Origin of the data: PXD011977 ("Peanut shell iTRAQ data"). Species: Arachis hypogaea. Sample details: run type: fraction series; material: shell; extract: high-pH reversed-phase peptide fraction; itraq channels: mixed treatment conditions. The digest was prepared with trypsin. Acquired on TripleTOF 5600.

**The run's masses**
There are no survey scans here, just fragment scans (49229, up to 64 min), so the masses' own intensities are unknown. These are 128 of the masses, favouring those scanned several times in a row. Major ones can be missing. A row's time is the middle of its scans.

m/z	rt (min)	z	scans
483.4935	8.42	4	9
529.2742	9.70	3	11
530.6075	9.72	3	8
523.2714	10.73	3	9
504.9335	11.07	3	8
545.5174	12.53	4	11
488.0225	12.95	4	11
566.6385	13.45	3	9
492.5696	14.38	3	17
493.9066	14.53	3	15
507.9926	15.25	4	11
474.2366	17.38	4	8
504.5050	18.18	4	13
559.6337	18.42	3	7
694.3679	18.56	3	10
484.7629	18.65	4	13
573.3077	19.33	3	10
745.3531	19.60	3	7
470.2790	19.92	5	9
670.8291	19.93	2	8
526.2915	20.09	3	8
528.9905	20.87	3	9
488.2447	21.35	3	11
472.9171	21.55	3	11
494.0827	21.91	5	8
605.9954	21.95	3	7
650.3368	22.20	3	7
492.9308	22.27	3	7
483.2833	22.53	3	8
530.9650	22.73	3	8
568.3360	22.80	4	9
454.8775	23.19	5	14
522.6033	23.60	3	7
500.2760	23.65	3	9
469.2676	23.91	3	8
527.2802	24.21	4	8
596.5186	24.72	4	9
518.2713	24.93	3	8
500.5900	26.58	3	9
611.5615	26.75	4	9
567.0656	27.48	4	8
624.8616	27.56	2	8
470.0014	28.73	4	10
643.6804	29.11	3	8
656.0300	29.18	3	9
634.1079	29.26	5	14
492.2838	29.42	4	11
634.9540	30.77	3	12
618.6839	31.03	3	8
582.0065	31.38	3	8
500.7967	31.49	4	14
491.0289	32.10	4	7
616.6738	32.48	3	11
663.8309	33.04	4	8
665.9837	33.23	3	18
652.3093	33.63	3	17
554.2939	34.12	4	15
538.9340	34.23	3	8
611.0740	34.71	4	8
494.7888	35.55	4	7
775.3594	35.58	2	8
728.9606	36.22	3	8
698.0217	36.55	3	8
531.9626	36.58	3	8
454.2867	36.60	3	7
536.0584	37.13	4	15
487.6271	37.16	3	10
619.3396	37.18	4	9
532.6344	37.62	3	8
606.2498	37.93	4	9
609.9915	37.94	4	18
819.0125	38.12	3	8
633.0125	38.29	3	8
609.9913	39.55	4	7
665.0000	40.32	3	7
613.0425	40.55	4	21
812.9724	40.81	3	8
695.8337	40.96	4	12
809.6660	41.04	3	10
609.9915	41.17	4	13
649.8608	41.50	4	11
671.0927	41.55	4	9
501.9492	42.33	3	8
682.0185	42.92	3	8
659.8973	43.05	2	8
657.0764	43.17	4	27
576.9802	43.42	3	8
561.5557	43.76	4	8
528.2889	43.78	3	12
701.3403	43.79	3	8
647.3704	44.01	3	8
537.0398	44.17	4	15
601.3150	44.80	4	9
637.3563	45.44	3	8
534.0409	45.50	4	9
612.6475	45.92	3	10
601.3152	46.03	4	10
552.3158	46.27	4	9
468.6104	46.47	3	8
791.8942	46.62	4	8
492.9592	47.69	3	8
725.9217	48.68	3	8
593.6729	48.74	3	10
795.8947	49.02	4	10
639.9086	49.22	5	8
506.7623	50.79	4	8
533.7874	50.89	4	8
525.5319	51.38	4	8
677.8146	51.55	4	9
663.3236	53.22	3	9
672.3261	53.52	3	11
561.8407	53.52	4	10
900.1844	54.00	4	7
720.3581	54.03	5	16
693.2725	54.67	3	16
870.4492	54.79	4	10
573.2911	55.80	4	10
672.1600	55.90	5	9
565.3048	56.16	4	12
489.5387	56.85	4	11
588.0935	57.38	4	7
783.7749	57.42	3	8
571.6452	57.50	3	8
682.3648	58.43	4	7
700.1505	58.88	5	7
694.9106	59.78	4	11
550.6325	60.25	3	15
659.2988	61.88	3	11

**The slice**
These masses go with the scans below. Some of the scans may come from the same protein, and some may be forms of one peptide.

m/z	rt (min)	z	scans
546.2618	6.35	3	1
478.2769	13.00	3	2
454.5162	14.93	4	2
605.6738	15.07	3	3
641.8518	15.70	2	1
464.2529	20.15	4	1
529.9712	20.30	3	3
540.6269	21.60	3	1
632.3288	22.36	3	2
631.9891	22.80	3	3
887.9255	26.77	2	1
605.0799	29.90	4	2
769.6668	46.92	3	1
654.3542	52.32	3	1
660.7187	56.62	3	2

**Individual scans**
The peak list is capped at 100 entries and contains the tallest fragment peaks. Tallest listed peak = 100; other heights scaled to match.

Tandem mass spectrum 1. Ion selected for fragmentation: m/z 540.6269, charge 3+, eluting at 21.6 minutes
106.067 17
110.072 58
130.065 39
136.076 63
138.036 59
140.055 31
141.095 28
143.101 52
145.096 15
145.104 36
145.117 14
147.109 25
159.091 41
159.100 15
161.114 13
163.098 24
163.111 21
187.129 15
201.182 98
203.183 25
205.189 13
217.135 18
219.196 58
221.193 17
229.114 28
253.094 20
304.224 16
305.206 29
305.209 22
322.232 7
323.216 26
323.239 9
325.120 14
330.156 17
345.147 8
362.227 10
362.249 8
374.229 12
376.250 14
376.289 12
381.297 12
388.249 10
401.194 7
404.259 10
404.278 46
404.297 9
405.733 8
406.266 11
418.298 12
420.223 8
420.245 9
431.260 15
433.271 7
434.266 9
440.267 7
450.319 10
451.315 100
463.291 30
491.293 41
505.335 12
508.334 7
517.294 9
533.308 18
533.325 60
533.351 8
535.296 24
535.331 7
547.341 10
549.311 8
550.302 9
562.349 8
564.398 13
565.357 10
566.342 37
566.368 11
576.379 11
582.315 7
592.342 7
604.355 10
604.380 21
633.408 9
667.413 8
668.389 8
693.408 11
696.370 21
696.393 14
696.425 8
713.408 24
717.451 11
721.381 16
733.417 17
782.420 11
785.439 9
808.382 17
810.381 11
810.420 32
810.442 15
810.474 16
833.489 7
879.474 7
Top candidate: (+304.21)-VEYNPFN(+0.98)K(+304.21)
Conf.: near certain
Protein: Agglutinin (Ahy_B09g099017, A0A444XSM6)
Labelled peaks:
| m/z | ion |
|---|---|
| 136.076 | imm. Y |
| 305.209 | tag ion |
| 376.289 | a1 |
| 404.278 | b1 |
| 405.733 | y4^2+ |
| 451.315 | y1 |
| 533.325 | b2 |
| 549.311 | y2-NH3 |
| 566.342 | y2 |
| 668.389 | a3 |
| 713.408 | y3 |
| 782.420 | a4 |
| 810.420 | b4 |
| 810.442 | prec^2+ |

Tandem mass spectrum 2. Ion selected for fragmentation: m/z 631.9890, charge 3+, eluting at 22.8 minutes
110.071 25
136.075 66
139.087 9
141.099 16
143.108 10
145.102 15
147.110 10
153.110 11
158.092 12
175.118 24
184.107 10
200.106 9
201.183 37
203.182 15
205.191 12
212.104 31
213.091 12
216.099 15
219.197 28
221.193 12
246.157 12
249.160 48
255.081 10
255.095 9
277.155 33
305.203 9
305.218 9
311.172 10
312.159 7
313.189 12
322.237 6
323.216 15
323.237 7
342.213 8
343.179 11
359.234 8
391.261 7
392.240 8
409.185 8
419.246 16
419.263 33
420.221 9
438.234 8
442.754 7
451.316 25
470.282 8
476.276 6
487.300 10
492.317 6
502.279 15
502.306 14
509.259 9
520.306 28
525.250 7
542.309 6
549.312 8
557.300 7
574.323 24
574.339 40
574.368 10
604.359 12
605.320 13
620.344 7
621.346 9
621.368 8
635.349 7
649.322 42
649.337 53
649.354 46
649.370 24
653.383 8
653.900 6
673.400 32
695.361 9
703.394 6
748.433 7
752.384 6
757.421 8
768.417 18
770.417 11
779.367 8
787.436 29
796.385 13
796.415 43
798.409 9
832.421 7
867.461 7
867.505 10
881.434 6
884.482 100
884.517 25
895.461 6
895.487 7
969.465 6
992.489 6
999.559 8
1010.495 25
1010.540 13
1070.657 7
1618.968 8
Top candidate: (+304.21)-NTEFVDPNVSQLAR
Conf.: near certain
Protein: HMA domain-containing protein (Ahy_A03g016412, A0A445E352)
Labelled peaks:
| m/z | ion |
|---|---|
| 158.092 | y1-NH3 |
| 175.118 | y1 |
| 246.157 | y2 |
| 305.218 | tag ion |
| 311.172 | internal-PNV |
| 312.159 | internal-VDP |
| 313.189 | internal-QLA |
| 342.213 | y3-NH3 |
| 359.234 | y3 |
| 391.261 | a1 |
| 419.263 | b1 |
| 442.754 | y8^2+ |
| 470.282 | y4-NH3 |
| 487.300 | y4 |
| 492.317 | a2 |
| 502.306 | b2-H2O |
| 520.306 | b2 |
| 557.300 | y5-NH3 |
| 574.323 | y5 |
| 621.346 | a3 |
| 649.354 | b3 |
| 673.400 | y6 |
| 768.417 | a4 |
| 770.417 | y7-NH3 |
| 779.367 | b4-NH3 |
| 787.436 | y7 |
| 796.415 | b4 |
| 867.461 | y8-NH3 |
| 884.482 | y8 |
| 895.487 | b5 |
| 992.489 | b6-H2O |
| 999.559 | y9 |
| 1010.495 | b6 |

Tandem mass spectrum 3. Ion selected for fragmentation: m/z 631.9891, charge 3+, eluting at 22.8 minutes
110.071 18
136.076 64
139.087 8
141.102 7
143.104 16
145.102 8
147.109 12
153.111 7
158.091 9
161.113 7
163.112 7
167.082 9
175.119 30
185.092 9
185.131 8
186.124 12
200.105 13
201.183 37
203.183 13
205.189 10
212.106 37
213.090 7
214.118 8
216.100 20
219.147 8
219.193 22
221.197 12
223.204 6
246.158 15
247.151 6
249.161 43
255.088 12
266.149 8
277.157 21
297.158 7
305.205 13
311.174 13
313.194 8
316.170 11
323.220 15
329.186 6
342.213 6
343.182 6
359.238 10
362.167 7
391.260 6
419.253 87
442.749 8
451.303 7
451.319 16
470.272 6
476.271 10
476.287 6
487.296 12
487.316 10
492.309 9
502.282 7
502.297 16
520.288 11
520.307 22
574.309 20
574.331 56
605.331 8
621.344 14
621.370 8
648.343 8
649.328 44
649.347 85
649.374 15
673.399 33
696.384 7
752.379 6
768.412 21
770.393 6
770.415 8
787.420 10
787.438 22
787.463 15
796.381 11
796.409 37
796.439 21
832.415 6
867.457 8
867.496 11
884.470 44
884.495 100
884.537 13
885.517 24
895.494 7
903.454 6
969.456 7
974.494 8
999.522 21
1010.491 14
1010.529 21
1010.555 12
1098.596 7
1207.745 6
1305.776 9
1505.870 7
Same precursor as scan 2 and at about the same time. The peaks in common include that scan's y2, y3, y4, y5, y6, y7, y8 and y8^2+.
Top candidate: (+304.21)-NTEFVDPNVSQLAR
Conf.: near certain
Protein: HMA domain-containing protein (Ahy_A03g016412, A0A445E352)
Labelled peaks:
| m/z | ion |
|---|---|
| 158.091 | y1-NH3 |
| 175.119 | y1 |
| 246.158 | y2 |
| 311.174 | internal-PNV |
| 329.186 | internal-SQL |
| 342.213 | y3-NH3 |
| 359.238 | y3 |
| 362.167 | internal-FVD |
| 391.260 | a1 |
| 419.253 | b1 |
| 442.749 | y8^2+ |
| 470.272 | y4-NH3 |
| 487.296 | y4 |
| 492.309 | a2 |
| 502.297 | b2-H2O |
| 520.307 | b2 |
| 574.331 | y5 |
| 621.344 | a3 |
| 649.347 | b3 |
| 673.399 | y6 |
| 768.412 | a4 |
| 770.415 | y7-NH3 |
| 787.438 | y7 |
| 796.409 | b4 |
| 867.457 | y8-NH3 |
| 867.496 | a5 |
| 884.495 | y8 |
| 895.494 | b5 |
| 999.522 | y9 |
| 1010.491 | b6 |
| 1098.596 | y10 |

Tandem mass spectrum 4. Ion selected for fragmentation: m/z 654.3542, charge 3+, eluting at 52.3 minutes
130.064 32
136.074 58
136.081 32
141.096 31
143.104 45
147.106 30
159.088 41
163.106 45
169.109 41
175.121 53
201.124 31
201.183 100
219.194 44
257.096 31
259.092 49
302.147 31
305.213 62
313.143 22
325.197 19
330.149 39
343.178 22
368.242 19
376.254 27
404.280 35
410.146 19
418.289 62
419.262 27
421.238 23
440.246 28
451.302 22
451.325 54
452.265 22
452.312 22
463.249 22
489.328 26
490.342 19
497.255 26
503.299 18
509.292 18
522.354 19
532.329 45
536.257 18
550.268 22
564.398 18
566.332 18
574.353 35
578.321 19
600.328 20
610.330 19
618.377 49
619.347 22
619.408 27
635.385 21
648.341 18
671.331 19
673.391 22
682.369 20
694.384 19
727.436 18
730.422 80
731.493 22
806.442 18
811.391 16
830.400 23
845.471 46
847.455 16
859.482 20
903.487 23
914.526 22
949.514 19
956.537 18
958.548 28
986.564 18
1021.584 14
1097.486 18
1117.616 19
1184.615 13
Top candidate: (+304.21)-IAELNSAIDGVSAQLR
Conf.: near certain
Protein: Uncharacterized protein (Ahy_Scaffold1g107231, A0A444WUZ7)
Labelled peaks:
| m/z | ion |
|---|---|
| 175.121 | y1 |
| 305.213 | tag ion |
| 418.289 | b1 |
| 489.328 | b2 |
| 574.353 | y5 |
| 618.377 | b3 |
| 648.341 | prec-H2O^3+ |
| 673.391 | y6 |
| 730.422 | y7 |
| 845.471 | b5 |
| 914.526 | b6-H2O |
| 958.548 | y9 |
| 986.564 | b7-NH3 |

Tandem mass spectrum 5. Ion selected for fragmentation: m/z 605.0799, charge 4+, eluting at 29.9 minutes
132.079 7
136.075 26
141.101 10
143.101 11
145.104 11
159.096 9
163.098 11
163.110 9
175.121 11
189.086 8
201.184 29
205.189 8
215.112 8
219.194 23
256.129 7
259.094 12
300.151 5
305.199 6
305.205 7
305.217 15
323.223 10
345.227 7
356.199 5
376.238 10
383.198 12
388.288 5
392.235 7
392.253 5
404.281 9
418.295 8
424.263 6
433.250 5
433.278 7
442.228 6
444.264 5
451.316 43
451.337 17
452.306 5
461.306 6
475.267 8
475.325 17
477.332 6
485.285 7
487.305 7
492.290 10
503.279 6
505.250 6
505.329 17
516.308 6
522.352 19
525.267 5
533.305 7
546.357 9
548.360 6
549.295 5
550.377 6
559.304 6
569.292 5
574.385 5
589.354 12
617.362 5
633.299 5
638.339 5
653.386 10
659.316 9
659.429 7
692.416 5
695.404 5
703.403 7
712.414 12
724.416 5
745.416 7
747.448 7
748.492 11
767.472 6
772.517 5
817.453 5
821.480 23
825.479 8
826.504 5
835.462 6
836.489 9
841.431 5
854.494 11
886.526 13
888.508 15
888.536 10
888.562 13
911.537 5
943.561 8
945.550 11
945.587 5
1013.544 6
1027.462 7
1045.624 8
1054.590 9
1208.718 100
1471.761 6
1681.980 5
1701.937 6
Top candidate: (+304.21)-SIVYSLSPGTSVTPAMAK(+304.21)
Conf.: near certain
Protein: Alpha-galactosidase (Ahy_B10g101837, A0A444X0K5)
Labelled peaks:
| m/z | ion |
|---|---|
| 136.075 | imm. Y |
| 256.129 | internal-PGT |
| 392.253 | b1 |
| 442.228 | internal-PGTSV |
| 451.316 | y1 |
| 477.332 | a2 |
| 487.305 | b2-H2O |
| 505.329 | b2 |
| 522.352 | y2 |
| 653.386 | y3 |
| 724.416 | y4 |
| 767.472 | b4 |
| 817.453 | y14-NH3^2+ |
| 821.480 | y5 |
| 826.504 | a5 |
| 836.489 | b5-H2O |
| 854.494 | b5 |
| 1013.544 | y17^2+ |
| 1054.590 | b7 |
| 1208.718 | b9 |

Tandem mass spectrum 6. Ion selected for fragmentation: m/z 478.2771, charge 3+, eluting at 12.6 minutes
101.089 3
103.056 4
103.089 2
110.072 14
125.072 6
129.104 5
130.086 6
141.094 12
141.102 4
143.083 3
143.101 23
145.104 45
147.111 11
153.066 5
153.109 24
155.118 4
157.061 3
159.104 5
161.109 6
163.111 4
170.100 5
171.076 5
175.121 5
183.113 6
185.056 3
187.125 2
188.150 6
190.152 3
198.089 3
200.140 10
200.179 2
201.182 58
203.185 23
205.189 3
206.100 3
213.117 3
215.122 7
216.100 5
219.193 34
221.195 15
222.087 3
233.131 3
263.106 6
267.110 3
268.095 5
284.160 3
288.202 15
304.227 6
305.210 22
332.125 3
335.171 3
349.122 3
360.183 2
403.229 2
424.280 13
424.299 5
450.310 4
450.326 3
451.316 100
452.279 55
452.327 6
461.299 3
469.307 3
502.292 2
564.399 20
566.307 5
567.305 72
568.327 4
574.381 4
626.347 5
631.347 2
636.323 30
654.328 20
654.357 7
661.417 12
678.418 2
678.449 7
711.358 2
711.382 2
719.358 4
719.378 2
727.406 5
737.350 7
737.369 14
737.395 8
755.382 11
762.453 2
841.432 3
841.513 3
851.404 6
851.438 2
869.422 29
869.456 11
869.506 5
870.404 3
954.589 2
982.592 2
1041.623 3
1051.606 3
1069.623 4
Top candidate: (+304.21)-FDSTNIK(+304.21)
Conf.: near certain
Protein: Agglutinin (Ahy_B09g099017, A0A444XSM6)
Labelled peaks:
| m/z | ion |
|---|---|
| 305.210 | tag ion |
| 424.280 | a1 |
| 451.316 | y1 |
| 452.279 | b1 |
| 452.327 | y1 13C |
| 564.399 | y2 |
| 567.305 | b2 |
| 626.347 | a3 |
| 636.323 | b3-H2O |
| 654.328 | b3 |
| 661.417 | y3-NH3 |
| 678.449 | y3 |
| 737.369 | b4-H2O |
| 755.382 | b4 |
| 762.453 | y4-NH3 |
| 841.432 | a5 |
| 869.422 | b5 |

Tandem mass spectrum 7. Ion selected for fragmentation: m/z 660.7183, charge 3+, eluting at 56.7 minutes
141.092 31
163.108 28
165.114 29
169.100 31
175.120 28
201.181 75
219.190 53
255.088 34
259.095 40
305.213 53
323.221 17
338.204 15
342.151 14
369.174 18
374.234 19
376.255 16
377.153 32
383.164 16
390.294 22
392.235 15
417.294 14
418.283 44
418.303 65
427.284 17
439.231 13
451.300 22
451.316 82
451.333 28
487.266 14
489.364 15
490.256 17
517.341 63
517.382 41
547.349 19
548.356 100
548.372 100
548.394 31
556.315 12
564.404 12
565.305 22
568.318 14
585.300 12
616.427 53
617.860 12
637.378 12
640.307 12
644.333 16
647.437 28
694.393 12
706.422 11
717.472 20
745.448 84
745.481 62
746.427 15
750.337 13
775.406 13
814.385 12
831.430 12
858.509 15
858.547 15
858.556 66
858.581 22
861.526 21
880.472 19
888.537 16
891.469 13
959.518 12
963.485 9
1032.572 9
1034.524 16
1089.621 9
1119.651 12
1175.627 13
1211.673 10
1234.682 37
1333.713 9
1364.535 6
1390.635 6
Top candidate: (+304.21)-IVVELFNDVVPK(+304.21)
Conf.: near certain
Protein: peptidylprolyl isomerase (Ahy_A10g049466, A0A445B783)
Labelled peaks:
| m/z | ion |
|---|---|
| 305.213 | tag ion |
| 390.294 | a1 |
| 418.303 | b1 |
| 451.316 | y1 |
| 489.364 | a2 |
| 517.382 | b2 |
| 548.372 | y2 |
| 616.427 | b3 |
| 647.437 | y3 |
| 717.472 | a4 |
| 745.481 | b4 |
| 858.556 | b5 |
| 861.526 | y5 |
| 1119.651 | b7 |
| 1234.682 | b8 |

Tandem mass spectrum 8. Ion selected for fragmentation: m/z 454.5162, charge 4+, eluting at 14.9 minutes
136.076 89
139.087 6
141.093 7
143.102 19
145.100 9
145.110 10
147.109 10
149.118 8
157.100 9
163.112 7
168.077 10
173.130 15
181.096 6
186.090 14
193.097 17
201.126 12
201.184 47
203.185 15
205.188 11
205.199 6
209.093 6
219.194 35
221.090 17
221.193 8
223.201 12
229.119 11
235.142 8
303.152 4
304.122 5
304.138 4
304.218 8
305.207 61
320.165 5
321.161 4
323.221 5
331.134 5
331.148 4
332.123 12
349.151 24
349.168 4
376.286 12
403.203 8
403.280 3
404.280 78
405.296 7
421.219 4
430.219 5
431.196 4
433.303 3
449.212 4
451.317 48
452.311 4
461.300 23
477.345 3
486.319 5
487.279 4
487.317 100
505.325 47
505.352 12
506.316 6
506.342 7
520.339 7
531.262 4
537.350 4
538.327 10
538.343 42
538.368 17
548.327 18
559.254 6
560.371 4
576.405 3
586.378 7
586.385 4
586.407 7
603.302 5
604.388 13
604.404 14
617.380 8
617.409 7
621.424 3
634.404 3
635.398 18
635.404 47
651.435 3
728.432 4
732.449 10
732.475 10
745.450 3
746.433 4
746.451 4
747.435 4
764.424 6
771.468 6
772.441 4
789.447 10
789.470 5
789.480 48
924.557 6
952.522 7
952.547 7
Top candidate: (+304.21)-VTVQGYVEPSK(+304.21)
Conf.: near certain
Protein: HMA domain-containing protein (Ahy_A03g016412, A0A445E352)
Labelled peaks:
| m/z | ion |
|---|---|
| 136.076 | imm. Y |
| 173.130 | internal-TV-CO |
| 186.090 | internal-QG |
| 193.097 | internal-GY-CO |
| 201.126 | internal-TV |
| 221.090 | internal-GY |
| 229.119 | internal-VE |
| 305.207 | tag ion |
| 320.165 | internal-GYV |
| 349.151 | internal-QGY |
| 376.286 | a1 |
| 404.280 | b1 |
| 433.303 | y1-H2O |
| 451.317 | y1 |
| 477.345 | a2 |
| 487.317 | b2-H2O |
| 505.325 | b2 |
| 520.339 | y2-H2O |
| 538.343 | y2 |
| 576.405 | a3 |
| 586.385 | b3-H2O |
| 604.404 | b3 |
| 617.380 | y3-H2O |
| 635.404 | y3 |
| 732.449 | b4 |
| 746.433 | y4-H2O |
| 747.435 | y4-NH3 |
| 764.424 | y4 |
| 771.468 | b5-H2O |
| 772.441 | b5-NH3 |
| 789.480 | b5 |
| 952.547 | b6 |

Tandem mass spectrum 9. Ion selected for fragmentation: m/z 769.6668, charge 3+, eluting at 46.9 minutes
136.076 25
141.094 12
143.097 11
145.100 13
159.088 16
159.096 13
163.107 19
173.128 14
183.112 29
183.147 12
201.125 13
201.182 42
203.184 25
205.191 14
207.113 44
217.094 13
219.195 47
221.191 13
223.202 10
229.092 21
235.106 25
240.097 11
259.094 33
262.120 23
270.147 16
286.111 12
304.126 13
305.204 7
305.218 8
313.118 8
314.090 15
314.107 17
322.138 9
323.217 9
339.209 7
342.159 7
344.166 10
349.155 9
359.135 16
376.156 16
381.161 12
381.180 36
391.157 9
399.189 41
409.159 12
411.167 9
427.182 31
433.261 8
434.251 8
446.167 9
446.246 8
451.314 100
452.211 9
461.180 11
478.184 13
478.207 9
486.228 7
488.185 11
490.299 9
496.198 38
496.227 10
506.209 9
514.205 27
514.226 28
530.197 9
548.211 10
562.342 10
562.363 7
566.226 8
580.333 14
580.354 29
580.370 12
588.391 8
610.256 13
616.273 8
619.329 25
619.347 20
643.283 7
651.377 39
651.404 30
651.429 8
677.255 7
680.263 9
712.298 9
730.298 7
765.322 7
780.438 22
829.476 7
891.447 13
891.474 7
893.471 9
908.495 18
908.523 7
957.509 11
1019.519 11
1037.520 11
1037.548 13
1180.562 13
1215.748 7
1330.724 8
Top candidate: unknown

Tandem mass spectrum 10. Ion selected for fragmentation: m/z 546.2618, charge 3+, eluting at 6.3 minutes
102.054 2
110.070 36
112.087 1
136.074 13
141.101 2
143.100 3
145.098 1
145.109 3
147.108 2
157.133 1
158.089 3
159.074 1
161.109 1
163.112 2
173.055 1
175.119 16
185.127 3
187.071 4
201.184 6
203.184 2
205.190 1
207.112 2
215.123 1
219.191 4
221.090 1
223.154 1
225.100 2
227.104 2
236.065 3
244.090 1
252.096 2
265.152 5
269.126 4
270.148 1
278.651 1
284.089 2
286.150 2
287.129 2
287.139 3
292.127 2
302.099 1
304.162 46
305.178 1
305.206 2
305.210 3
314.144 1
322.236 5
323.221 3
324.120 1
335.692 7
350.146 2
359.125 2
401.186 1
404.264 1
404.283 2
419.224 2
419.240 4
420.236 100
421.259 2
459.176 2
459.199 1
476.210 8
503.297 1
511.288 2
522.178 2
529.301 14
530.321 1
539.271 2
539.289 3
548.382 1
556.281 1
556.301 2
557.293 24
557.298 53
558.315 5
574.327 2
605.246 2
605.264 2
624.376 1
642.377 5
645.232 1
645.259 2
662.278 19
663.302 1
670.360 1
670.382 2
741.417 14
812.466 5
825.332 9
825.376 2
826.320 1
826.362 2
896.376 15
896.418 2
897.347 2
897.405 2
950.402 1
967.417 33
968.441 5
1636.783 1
Top candidate: (+304.21)-DHIAAYGEGN(+0.98)ER
Conf.: near certain
Protein: Glutamine synthetase (Ahy_A05g022752, A0A445D1F4)
Labelled peaks:
| m/z | ion |
|---|---|
| 102.054 | imm. E |
| 110.070 | imm. H |
| 112.087 | imm. R-NH3 |
| 136.074 | imm. Y |
| 157.133 | internal-IA-CO |
| 158.089 | y1-NH3 |
| 159.074 | internal-GE-CO |
| 173.055 | internal-GN(+0.98) |
| 175.119 | y1 |
| 185.127 | internal-IA |
| 187.071 | internal-GE |
| 221.090 | internal-YG |
| 244.090 | internal-GEG |
| 270.148 | b2-H2O^2+ |
| 284.089 | internal-EGN(+0.98)-H2O |
| 286.150 | y2-H2O |
| 287.139 | y2-NH3 |
| 292.127 | internal-AYG |
| 302.099 | internal-EGN(+0.98) |
| 304.162 | y2 |
| 305.210 | tag ion |
| 335.692 | b3^2+ |
| 359.125 | internal-GEGN(+0.98) |
| 401.186 | y3-H2O |
| 419.224 | internal-IAAY |
| 420.236 | b1 |
| 459.176 | y4-NH3 |
| 476.210 | y4 |
| 529.301 | a2 |
| 539.289 | b2-H2O |
| 557.298 | b2 |
| 605.246 | y5 |
| 642.377 | a3 |
| 645.259 | y6-NH3 |
| 662.278 | y6 |
| 670.382 | b3 |
| 741.417 | b4 |
| 812.466 | b5 |
| 825.332 | y7 |
| 896.376 | y8 |
| 950.402 | y9-NH3 |
| 967.417 | y9 |
| 1636.783 | prec |

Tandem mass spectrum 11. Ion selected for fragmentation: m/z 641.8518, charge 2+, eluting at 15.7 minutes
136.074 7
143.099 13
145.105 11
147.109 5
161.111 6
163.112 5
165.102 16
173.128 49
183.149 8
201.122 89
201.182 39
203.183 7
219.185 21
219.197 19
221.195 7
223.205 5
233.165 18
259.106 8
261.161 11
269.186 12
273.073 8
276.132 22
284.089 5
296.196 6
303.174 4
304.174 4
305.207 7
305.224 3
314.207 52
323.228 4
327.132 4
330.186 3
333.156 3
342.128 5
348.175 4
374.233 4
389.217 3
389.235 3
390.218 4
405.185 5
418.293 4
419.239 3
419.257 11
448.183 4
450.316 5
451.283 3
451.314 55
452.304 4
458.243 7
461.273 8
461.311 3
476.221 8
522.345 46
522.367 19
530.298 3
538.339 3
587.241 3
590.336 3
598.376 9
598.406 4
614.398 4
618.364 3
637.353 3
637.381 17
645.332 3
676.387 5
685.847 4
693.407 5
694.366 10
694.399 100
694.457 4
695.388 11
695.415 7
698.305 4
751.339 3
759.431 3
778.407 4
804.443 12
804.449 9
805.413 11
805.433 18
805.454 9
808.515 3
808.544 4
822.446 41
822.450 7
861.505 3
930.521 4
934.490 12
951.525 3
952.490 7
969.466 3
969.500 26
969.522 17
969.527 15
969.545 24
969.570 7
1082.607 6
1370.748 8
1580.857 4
Top candidate: SLIFQGDAK(+304.21)
Conf.: near certain
Protein: Agglutinin (Ahy_B09g099017, A0A444XSM6)
Labelled peaks:
| m/z | ion |
|---|---|
| 173.128 | a2 |
| 201.122 | b2 |
| 233.165 | internal-IF-CO |
| 261.161 | internal-IF |
| 276.132 | internal-FQ |
| 296.196 | b3-H2O |
| 305.207 | tag ion |
| 314.207 | b3 |
| 333.156 | internal-FQG |
| 389.217 | internal-IFQ |
| 448.183 | internal-FQGD |
| 451.314 | y1 |
| 461.273 | b4 |
| 522.345 | y2 |
| 637.381 | y3 |
| 676.387 | y4-H2O |
| 694.399 | y4 |
| 804.449 | y5-H2O |
| 805.433 | y5-NH3 |
| 805.454 | y5-H2O 13C |
| 822.450 | y5 |
| 951.525 | y6-H2O |
| 952.490 | y6-NH3 |
| 969.527 | y6 |
| 1082.607 | y7 |

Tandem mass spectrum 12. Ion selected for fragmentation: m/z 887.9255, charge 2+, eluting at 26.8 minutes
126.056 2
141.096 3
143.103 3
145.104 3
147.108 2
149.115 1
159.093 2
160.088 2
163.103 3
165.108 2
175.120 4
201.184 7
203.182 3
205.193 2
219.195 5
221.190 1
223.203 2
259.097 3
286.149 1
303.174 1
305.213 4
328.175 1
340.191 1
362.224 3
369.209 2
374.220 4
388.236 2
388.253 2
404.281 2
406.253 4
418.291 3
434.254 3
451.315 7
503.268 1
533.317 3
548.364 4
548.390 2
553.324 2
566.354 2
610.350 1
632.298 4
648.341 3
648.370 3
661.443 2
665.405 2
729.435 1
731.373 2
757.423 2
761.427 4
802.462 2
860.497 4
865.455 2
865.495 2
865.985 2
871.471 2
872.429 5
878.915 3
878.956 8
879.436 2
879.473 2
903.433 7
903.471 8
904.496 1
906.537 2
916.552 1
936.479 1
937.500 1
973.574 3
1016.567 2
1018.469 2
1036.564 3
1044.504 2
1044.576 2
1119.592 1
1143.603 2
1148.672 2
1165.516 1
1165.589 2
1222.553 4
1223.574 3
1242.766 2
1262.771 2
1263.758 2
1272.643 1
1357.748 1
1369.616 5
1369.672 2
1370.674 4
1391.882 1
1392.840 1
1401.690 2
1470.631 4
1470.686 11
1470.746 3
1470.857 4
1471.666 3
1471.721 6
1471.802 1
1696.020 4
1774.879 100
Top candidate: (+304.21)-TFGFDTAVEEAQR
Conf.: near certain
Protein: ATP-dependent 6-phosphofructokinase (PFK, A0A444ZVL3)
Labelled peaks:
| m/z | ion |
|---|---|
| 175.120 | y1 |
| 286.149 | y2-NH3 |
| 303.174 | y2 |
| 305.213 | tag ion |
| 374.220 | y3 |
| 406.253 | b1 |
| 503.268 | y4 |
| 553.324 | b2 |
| 610.350 | b3 |
| 632.298 | y5 |
| 731.373 | y6 |
| 757.423 | b4 |
| 872.429 | b5 |
| 878.956 | prec-H2O^2+ |
| 879.436 | prec-NH3^2+ |
| 903.471 | y8 |
| 1018.469 | y9 |
| 1044.504 | b7 |
| 1143.603 | b8 |
| 1165.516 | y10 |
| 1222.553 | y11 |
| 1223.574 | y11 13C |
| 1272.643 | b9 |
| 1369.616 | y12 |
| 1401.690 | b10 |
| 1774.879 | prec |

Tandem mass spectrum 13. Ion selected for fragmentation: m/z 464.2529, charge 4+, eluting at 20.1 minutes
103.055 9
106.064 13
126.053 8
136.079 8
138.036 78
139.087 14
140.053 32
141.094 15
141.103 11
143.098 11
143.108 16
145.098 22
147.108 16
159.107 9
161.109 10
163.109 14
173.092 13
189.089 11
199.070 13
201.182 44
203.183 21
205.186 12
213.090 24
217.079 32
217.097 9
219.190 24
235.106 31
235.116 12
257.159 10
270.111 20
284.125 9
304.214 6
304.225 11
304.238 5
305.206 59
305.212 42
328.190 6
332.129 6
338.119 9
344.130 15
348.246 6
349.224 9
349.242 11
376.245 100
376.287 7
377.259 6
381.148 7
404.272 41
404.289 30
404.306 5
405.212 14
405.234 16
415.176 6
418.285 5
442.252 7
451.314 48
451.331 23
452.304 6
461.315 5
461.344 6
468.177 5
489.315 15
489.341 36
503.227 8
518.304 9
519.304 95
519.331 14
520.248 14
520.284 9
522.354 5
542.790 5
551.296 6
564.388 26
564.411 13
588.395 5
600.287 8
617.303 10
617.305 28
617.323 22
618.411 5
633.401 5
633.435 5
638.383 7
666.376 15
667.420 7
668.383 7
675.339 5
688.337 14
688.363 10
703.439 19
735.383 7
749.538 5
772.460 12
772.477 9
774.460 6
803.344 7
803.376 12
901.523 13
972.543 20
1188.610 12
Top candidate: (+304.21)-ALVDAQEDSGLK(+304.21)
Conf.: very likely
Protein: Enhancer of polycomb-like protein (Ahy_B08g089575, A0A444XY93)
Labelled peaks:
| m/z | ion |
|---|---|
| 305.212 | tag ion |
| 348.246 | a1 |
| 376.245 | b1 |
| 451.314 | y1 |
| 461.344 | a2 |
| 489.341 | b2 |
| 564.411 | y2 |
| 588.395 | b3 |
| 703.439 | b4 |
| 774.460 | b5 |

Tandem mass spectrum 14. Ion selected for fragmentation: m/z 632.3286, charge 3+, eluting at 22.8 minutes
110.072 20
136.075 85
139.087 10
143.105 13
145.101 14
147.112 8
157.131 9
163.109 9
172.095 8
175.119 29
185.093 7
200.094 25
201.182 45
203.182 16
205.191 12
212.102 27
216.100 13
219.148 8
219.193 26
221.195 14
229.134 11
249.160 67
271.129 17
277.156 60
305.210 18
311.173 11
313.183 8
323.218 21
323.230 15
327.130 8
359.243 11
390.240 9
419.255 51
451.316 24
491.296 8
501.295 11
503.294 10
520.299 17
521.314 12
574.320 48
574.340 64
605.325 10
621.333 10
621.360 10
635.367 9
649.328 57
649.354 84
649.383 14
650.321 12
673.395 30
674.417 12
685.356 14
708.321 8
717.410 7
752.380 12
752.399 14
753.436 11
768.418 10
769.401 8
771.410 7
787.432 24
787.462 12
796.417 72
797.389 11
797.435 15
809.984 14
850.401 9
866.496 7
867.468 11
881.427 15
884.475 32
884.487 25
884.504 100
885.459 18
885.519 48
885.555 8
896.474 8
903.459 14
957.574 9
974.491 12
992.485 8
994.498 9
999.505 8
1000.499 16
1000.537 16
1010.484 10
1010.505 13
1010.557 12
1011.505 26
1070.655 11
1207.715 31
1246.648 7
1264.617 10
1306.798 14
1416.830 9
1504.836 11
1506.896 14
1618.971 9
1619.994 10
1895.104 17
Top candidate: (+304.21)-NTEFVDPNVSQLAR at M+1
Conf.: very likely
Protein: HMA domain-containing protein (Ahy_A03g016412, A0A445E352)
Labelled peaks:
| m/z | ion |
|---|---|
| 175.119 | y1 |
| 229.134 | y2-NH3 |
| 305.210 | tag ion |
| 311.173 | internal-PNV |
| 313.183 | internal-QLA |
| 327.130 | internal-DPN |
| 359.243 | y3 |
| 419.255 | b1 |
| 503.294 | b2-NH3 |
| 520.299 | b2 |
| 574.340 | y5 |
| 621.360 | a3 |
| 649.354 | b3 |
| 673.395 | y6 |
| 768.418 | a4 |
| 769.401 | y7-H2O |
| 787.432 | y7 |
| 796.417 | b4 |
| 866.496 | y8-H2O |
| 867.468 | y8-NH3 |
| 884.487 | y8 |
| 992.485 | b6-H2O |
| 999.505 | y9 |
| 1000.499 | y9 13C |
| 1010.505 | b6 |
| 1011.505 | b6 13C |

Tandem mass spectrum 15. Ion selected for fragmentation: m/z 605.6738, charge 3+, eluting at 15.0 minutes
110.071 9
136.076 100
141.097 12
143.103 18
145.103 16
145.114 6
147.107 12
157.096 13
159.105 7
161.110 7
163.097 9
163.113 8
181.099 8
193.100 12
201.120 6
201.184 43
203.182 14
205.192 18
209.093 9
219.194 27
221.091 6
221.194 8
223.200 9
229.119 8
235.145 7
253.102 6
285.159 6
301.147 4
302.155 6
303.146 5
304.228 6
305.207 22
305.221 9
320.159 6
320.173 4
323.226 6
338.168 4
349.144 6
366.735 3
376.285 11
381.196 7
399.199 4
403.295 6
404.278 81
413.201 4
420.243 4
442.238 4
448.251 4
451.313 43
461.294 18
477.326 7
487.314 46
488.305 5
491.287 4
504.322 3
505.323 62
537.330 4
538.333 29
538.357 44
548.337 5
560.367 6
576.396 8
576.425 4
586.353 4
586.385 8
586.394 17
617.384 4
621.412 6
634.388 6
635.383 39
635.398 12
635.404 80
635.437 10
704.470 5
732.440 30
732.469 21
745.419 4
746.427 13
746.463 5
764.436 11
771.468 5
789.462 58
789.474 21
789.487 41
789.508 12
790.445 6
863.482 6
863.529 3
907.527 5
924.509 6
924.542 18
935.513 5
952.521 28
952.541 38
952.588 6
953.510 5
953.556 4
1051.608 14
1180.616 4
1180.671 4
Same neutral mass as scan 8, at another charge and at about the same time. The peaks in common include that scan's b1, b2, b5, b6, y1, y2, y3 and y4.
Top candidate: (+304.21)-VTVQGYVEPSK(+304.21)
Conf.: near certain
Protein: HMA domain-containing protein (Ahy_A03g016412, A0A445E352)
Labelled peaks:
| m/z | ion |
|---|---|
| 136.076 | imm. Y |
| 193.100 | internal-GY-CO |
| 201.120 | internal-TV |
| 221.091 | internal-GY |
| 229.119 | internal-VE |
| 285.159 | internal-VQG |
| 305.207 | tag ion |
| 320.159 | internal-GYV |
| 376.285 | a1 |
| 404.278 | b1 |
| 413.201 | internal-VEPS |
| 451.313 | y1 |
| 477.326 | a2 |
| 487.314 | b2-H2O |
| 505.323 | b2 |
| 538.357 | y2 |
| 576.396 | a3 |
| 586.385 | b3-H2O |
| 617.384 | y3-H2O |
| 635.404 | y3 |
| 704.470 | a4 |
| 732.469 | b4 |
| 746.427 | y4-H2O |
| 764.436 | y4 |
| 771.468 | b5-H2O |
| 789.474 | b5 |
| 863.529 | y5 |
| 924.542 | a6 |
| 935.513 | b6-NH3 |
| 952.541 | b6 |
| 953.556 | b6 13C |
| 1051.608 | b7 |
| 1180.671 | b8 |

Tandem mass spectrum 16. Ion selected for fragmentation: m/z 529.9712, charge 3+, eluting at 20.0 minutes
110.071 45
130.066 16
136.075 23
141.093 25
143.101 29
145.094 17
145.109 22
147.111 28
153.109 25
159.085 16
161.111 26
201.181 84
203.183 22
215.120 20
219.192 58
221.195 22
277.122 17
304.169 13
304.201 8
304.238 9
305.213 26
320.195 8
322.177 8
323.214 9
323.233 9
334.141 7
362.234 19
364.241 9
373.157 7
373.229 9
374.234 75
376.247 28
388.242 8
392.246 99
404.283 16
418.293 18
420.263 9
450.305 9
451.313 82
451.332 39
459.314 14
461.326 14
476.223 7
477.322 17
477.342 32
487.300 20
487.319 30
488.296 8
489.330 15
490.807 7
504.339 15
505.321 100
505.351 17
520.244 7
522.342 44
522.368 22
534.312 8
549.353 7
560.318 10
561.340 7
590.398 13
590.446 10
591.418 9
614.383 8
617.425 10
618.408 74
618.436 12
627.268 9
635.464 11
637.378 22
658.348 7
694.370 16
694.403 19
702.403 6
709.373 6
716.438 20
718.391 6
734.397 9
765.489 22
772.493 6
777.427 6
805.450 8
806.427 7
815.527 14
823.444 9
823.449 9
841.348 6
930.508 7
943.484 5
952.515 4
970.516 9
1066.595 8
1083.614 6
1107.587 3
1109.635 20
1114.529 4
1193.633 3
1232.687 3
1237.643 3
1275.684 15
Compared with scan 11, this peptide measures about 305.20 Da heavier. The peaks in common include scan 11's y1, y3 and y4.
Top candidate: (+304.21)-SLIFQ(+0.98)GDAK(+304.21)
Conf.: likely
Close rivals: (+304.21)-SLIFQGDAK(+304.21) at M+1 (long shot)
Protein: Agglutinin (Ahy_B09g099017, A0A444XSM6)
Labelled peaks for the leading candidate:
| m/z | ion |
|---|---|
| 305.213 | tag ion |
| 334.141 | internal-FQ(+0.98)G |
| 364.241 | a1 |
| 392.246 | b1 |
| 451.313 | y1 |
| 477.342 | a2 |
| 487.319 | b2-H2O |
| 504.339 | y2-H2O |
| 505.321 | b2 |
| 522.368 | y2 |
| 590.398 | a3 |
| 618.408 | b3 |
| 637.378 | y3 |
| 694.403 | y4 |
| 765.489 | b4 |
| 805.450 | y5-H2O |
| 806.427 | y5-NH3 |
| 823.444 | y5 |
| 952.515 | y6-H2O |
| 970.516 | y6 |
| 1066.595 | b7 |
| 1083.614 | y7 |

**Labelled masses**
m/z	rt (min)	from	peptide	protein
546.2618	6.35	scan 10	(+304.21)-DHIAAYGEGN(+0.98)ER	Glutamine synthetase (A0A445D1F4)
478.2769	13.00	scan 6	(+304.21)-FDSTNIK(+304.21)	Agglutinin (A0A444XSM6)
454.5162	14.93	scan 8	(+304.21)-VTVQGYVEPSK(+304.21)	HMA domain-containing protein (A0A445E352)
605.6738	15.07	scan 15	(+304.21)-VTVQGYVEPSK(+304.21)	HMA domain-containing protein (A0A445E352)
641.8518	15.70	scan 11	SLIFQGDAK(+304.21)	Agglutinin (A0A444XSM6)
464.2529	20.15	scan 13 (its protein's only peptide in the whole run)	(+304.21)-ALVDAQEDSGLK(+304.21)	Enhancer of polycomb-like protein (A0A444XY93) (rests on one peptide)
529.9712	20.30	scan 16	(+304.21)-SLIFQ(+0.98)GDAK(+304.21) (uncertain)	Agglutinin (A0A444XSM6)
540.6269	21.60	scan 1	(+304.21)-VEYNPFN(+0.98)K(+304.21)	Agglutinin (A0A444XSM6)
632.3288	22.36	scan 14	(+304.21)-NTEFVDPNVSQLAR at M+1	HMA domain-containing protein (A0A445E352)
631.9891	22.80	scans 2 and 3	(+304.21)-NTEFVDPNVSQLAR	HMA domain-containing protein (A0A445E352)
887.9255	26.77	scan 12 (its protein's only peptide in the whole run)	(+304.21)-TFGFDTAVEEAQR	PFK (rests on one peptide)
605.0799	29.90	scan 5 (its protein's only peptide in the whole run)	(+304.21)-SIVYSLSPGTSVTPAMAK(+304.21)	Alpha-galactosidase (A0A444X0K5) (rests on one peptide)
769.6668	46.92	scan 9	unassigned	-
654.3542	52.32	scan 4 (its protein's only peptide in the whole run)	(+304.21)-IAELNSAIDGVSAQLR	Uncharacterized protein (A0A444WUZ7) (rests on one peptide)
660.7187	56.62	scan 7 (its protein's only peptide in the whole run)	(+304.21)-IVVELFNDVVPK(+304.21)	peptidylprolyl isomerase (A0A445B783) (rests on one peptide)

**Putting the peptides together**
- Scans 1, 6, 11 and 16: 3 peptides of Agglutinin (Ahy_B09g099017, A0A444XSM6). These scans cover residues 37-52 and 210-217 of its 302 residues.
- Scans 2, 3, 8, 14 and 15: 2 peptides of HMA domain-containing protein (Ahy_A03g016412, A0A445E352). These scans cover residues 67-77 and 121-134 of its 605 residues.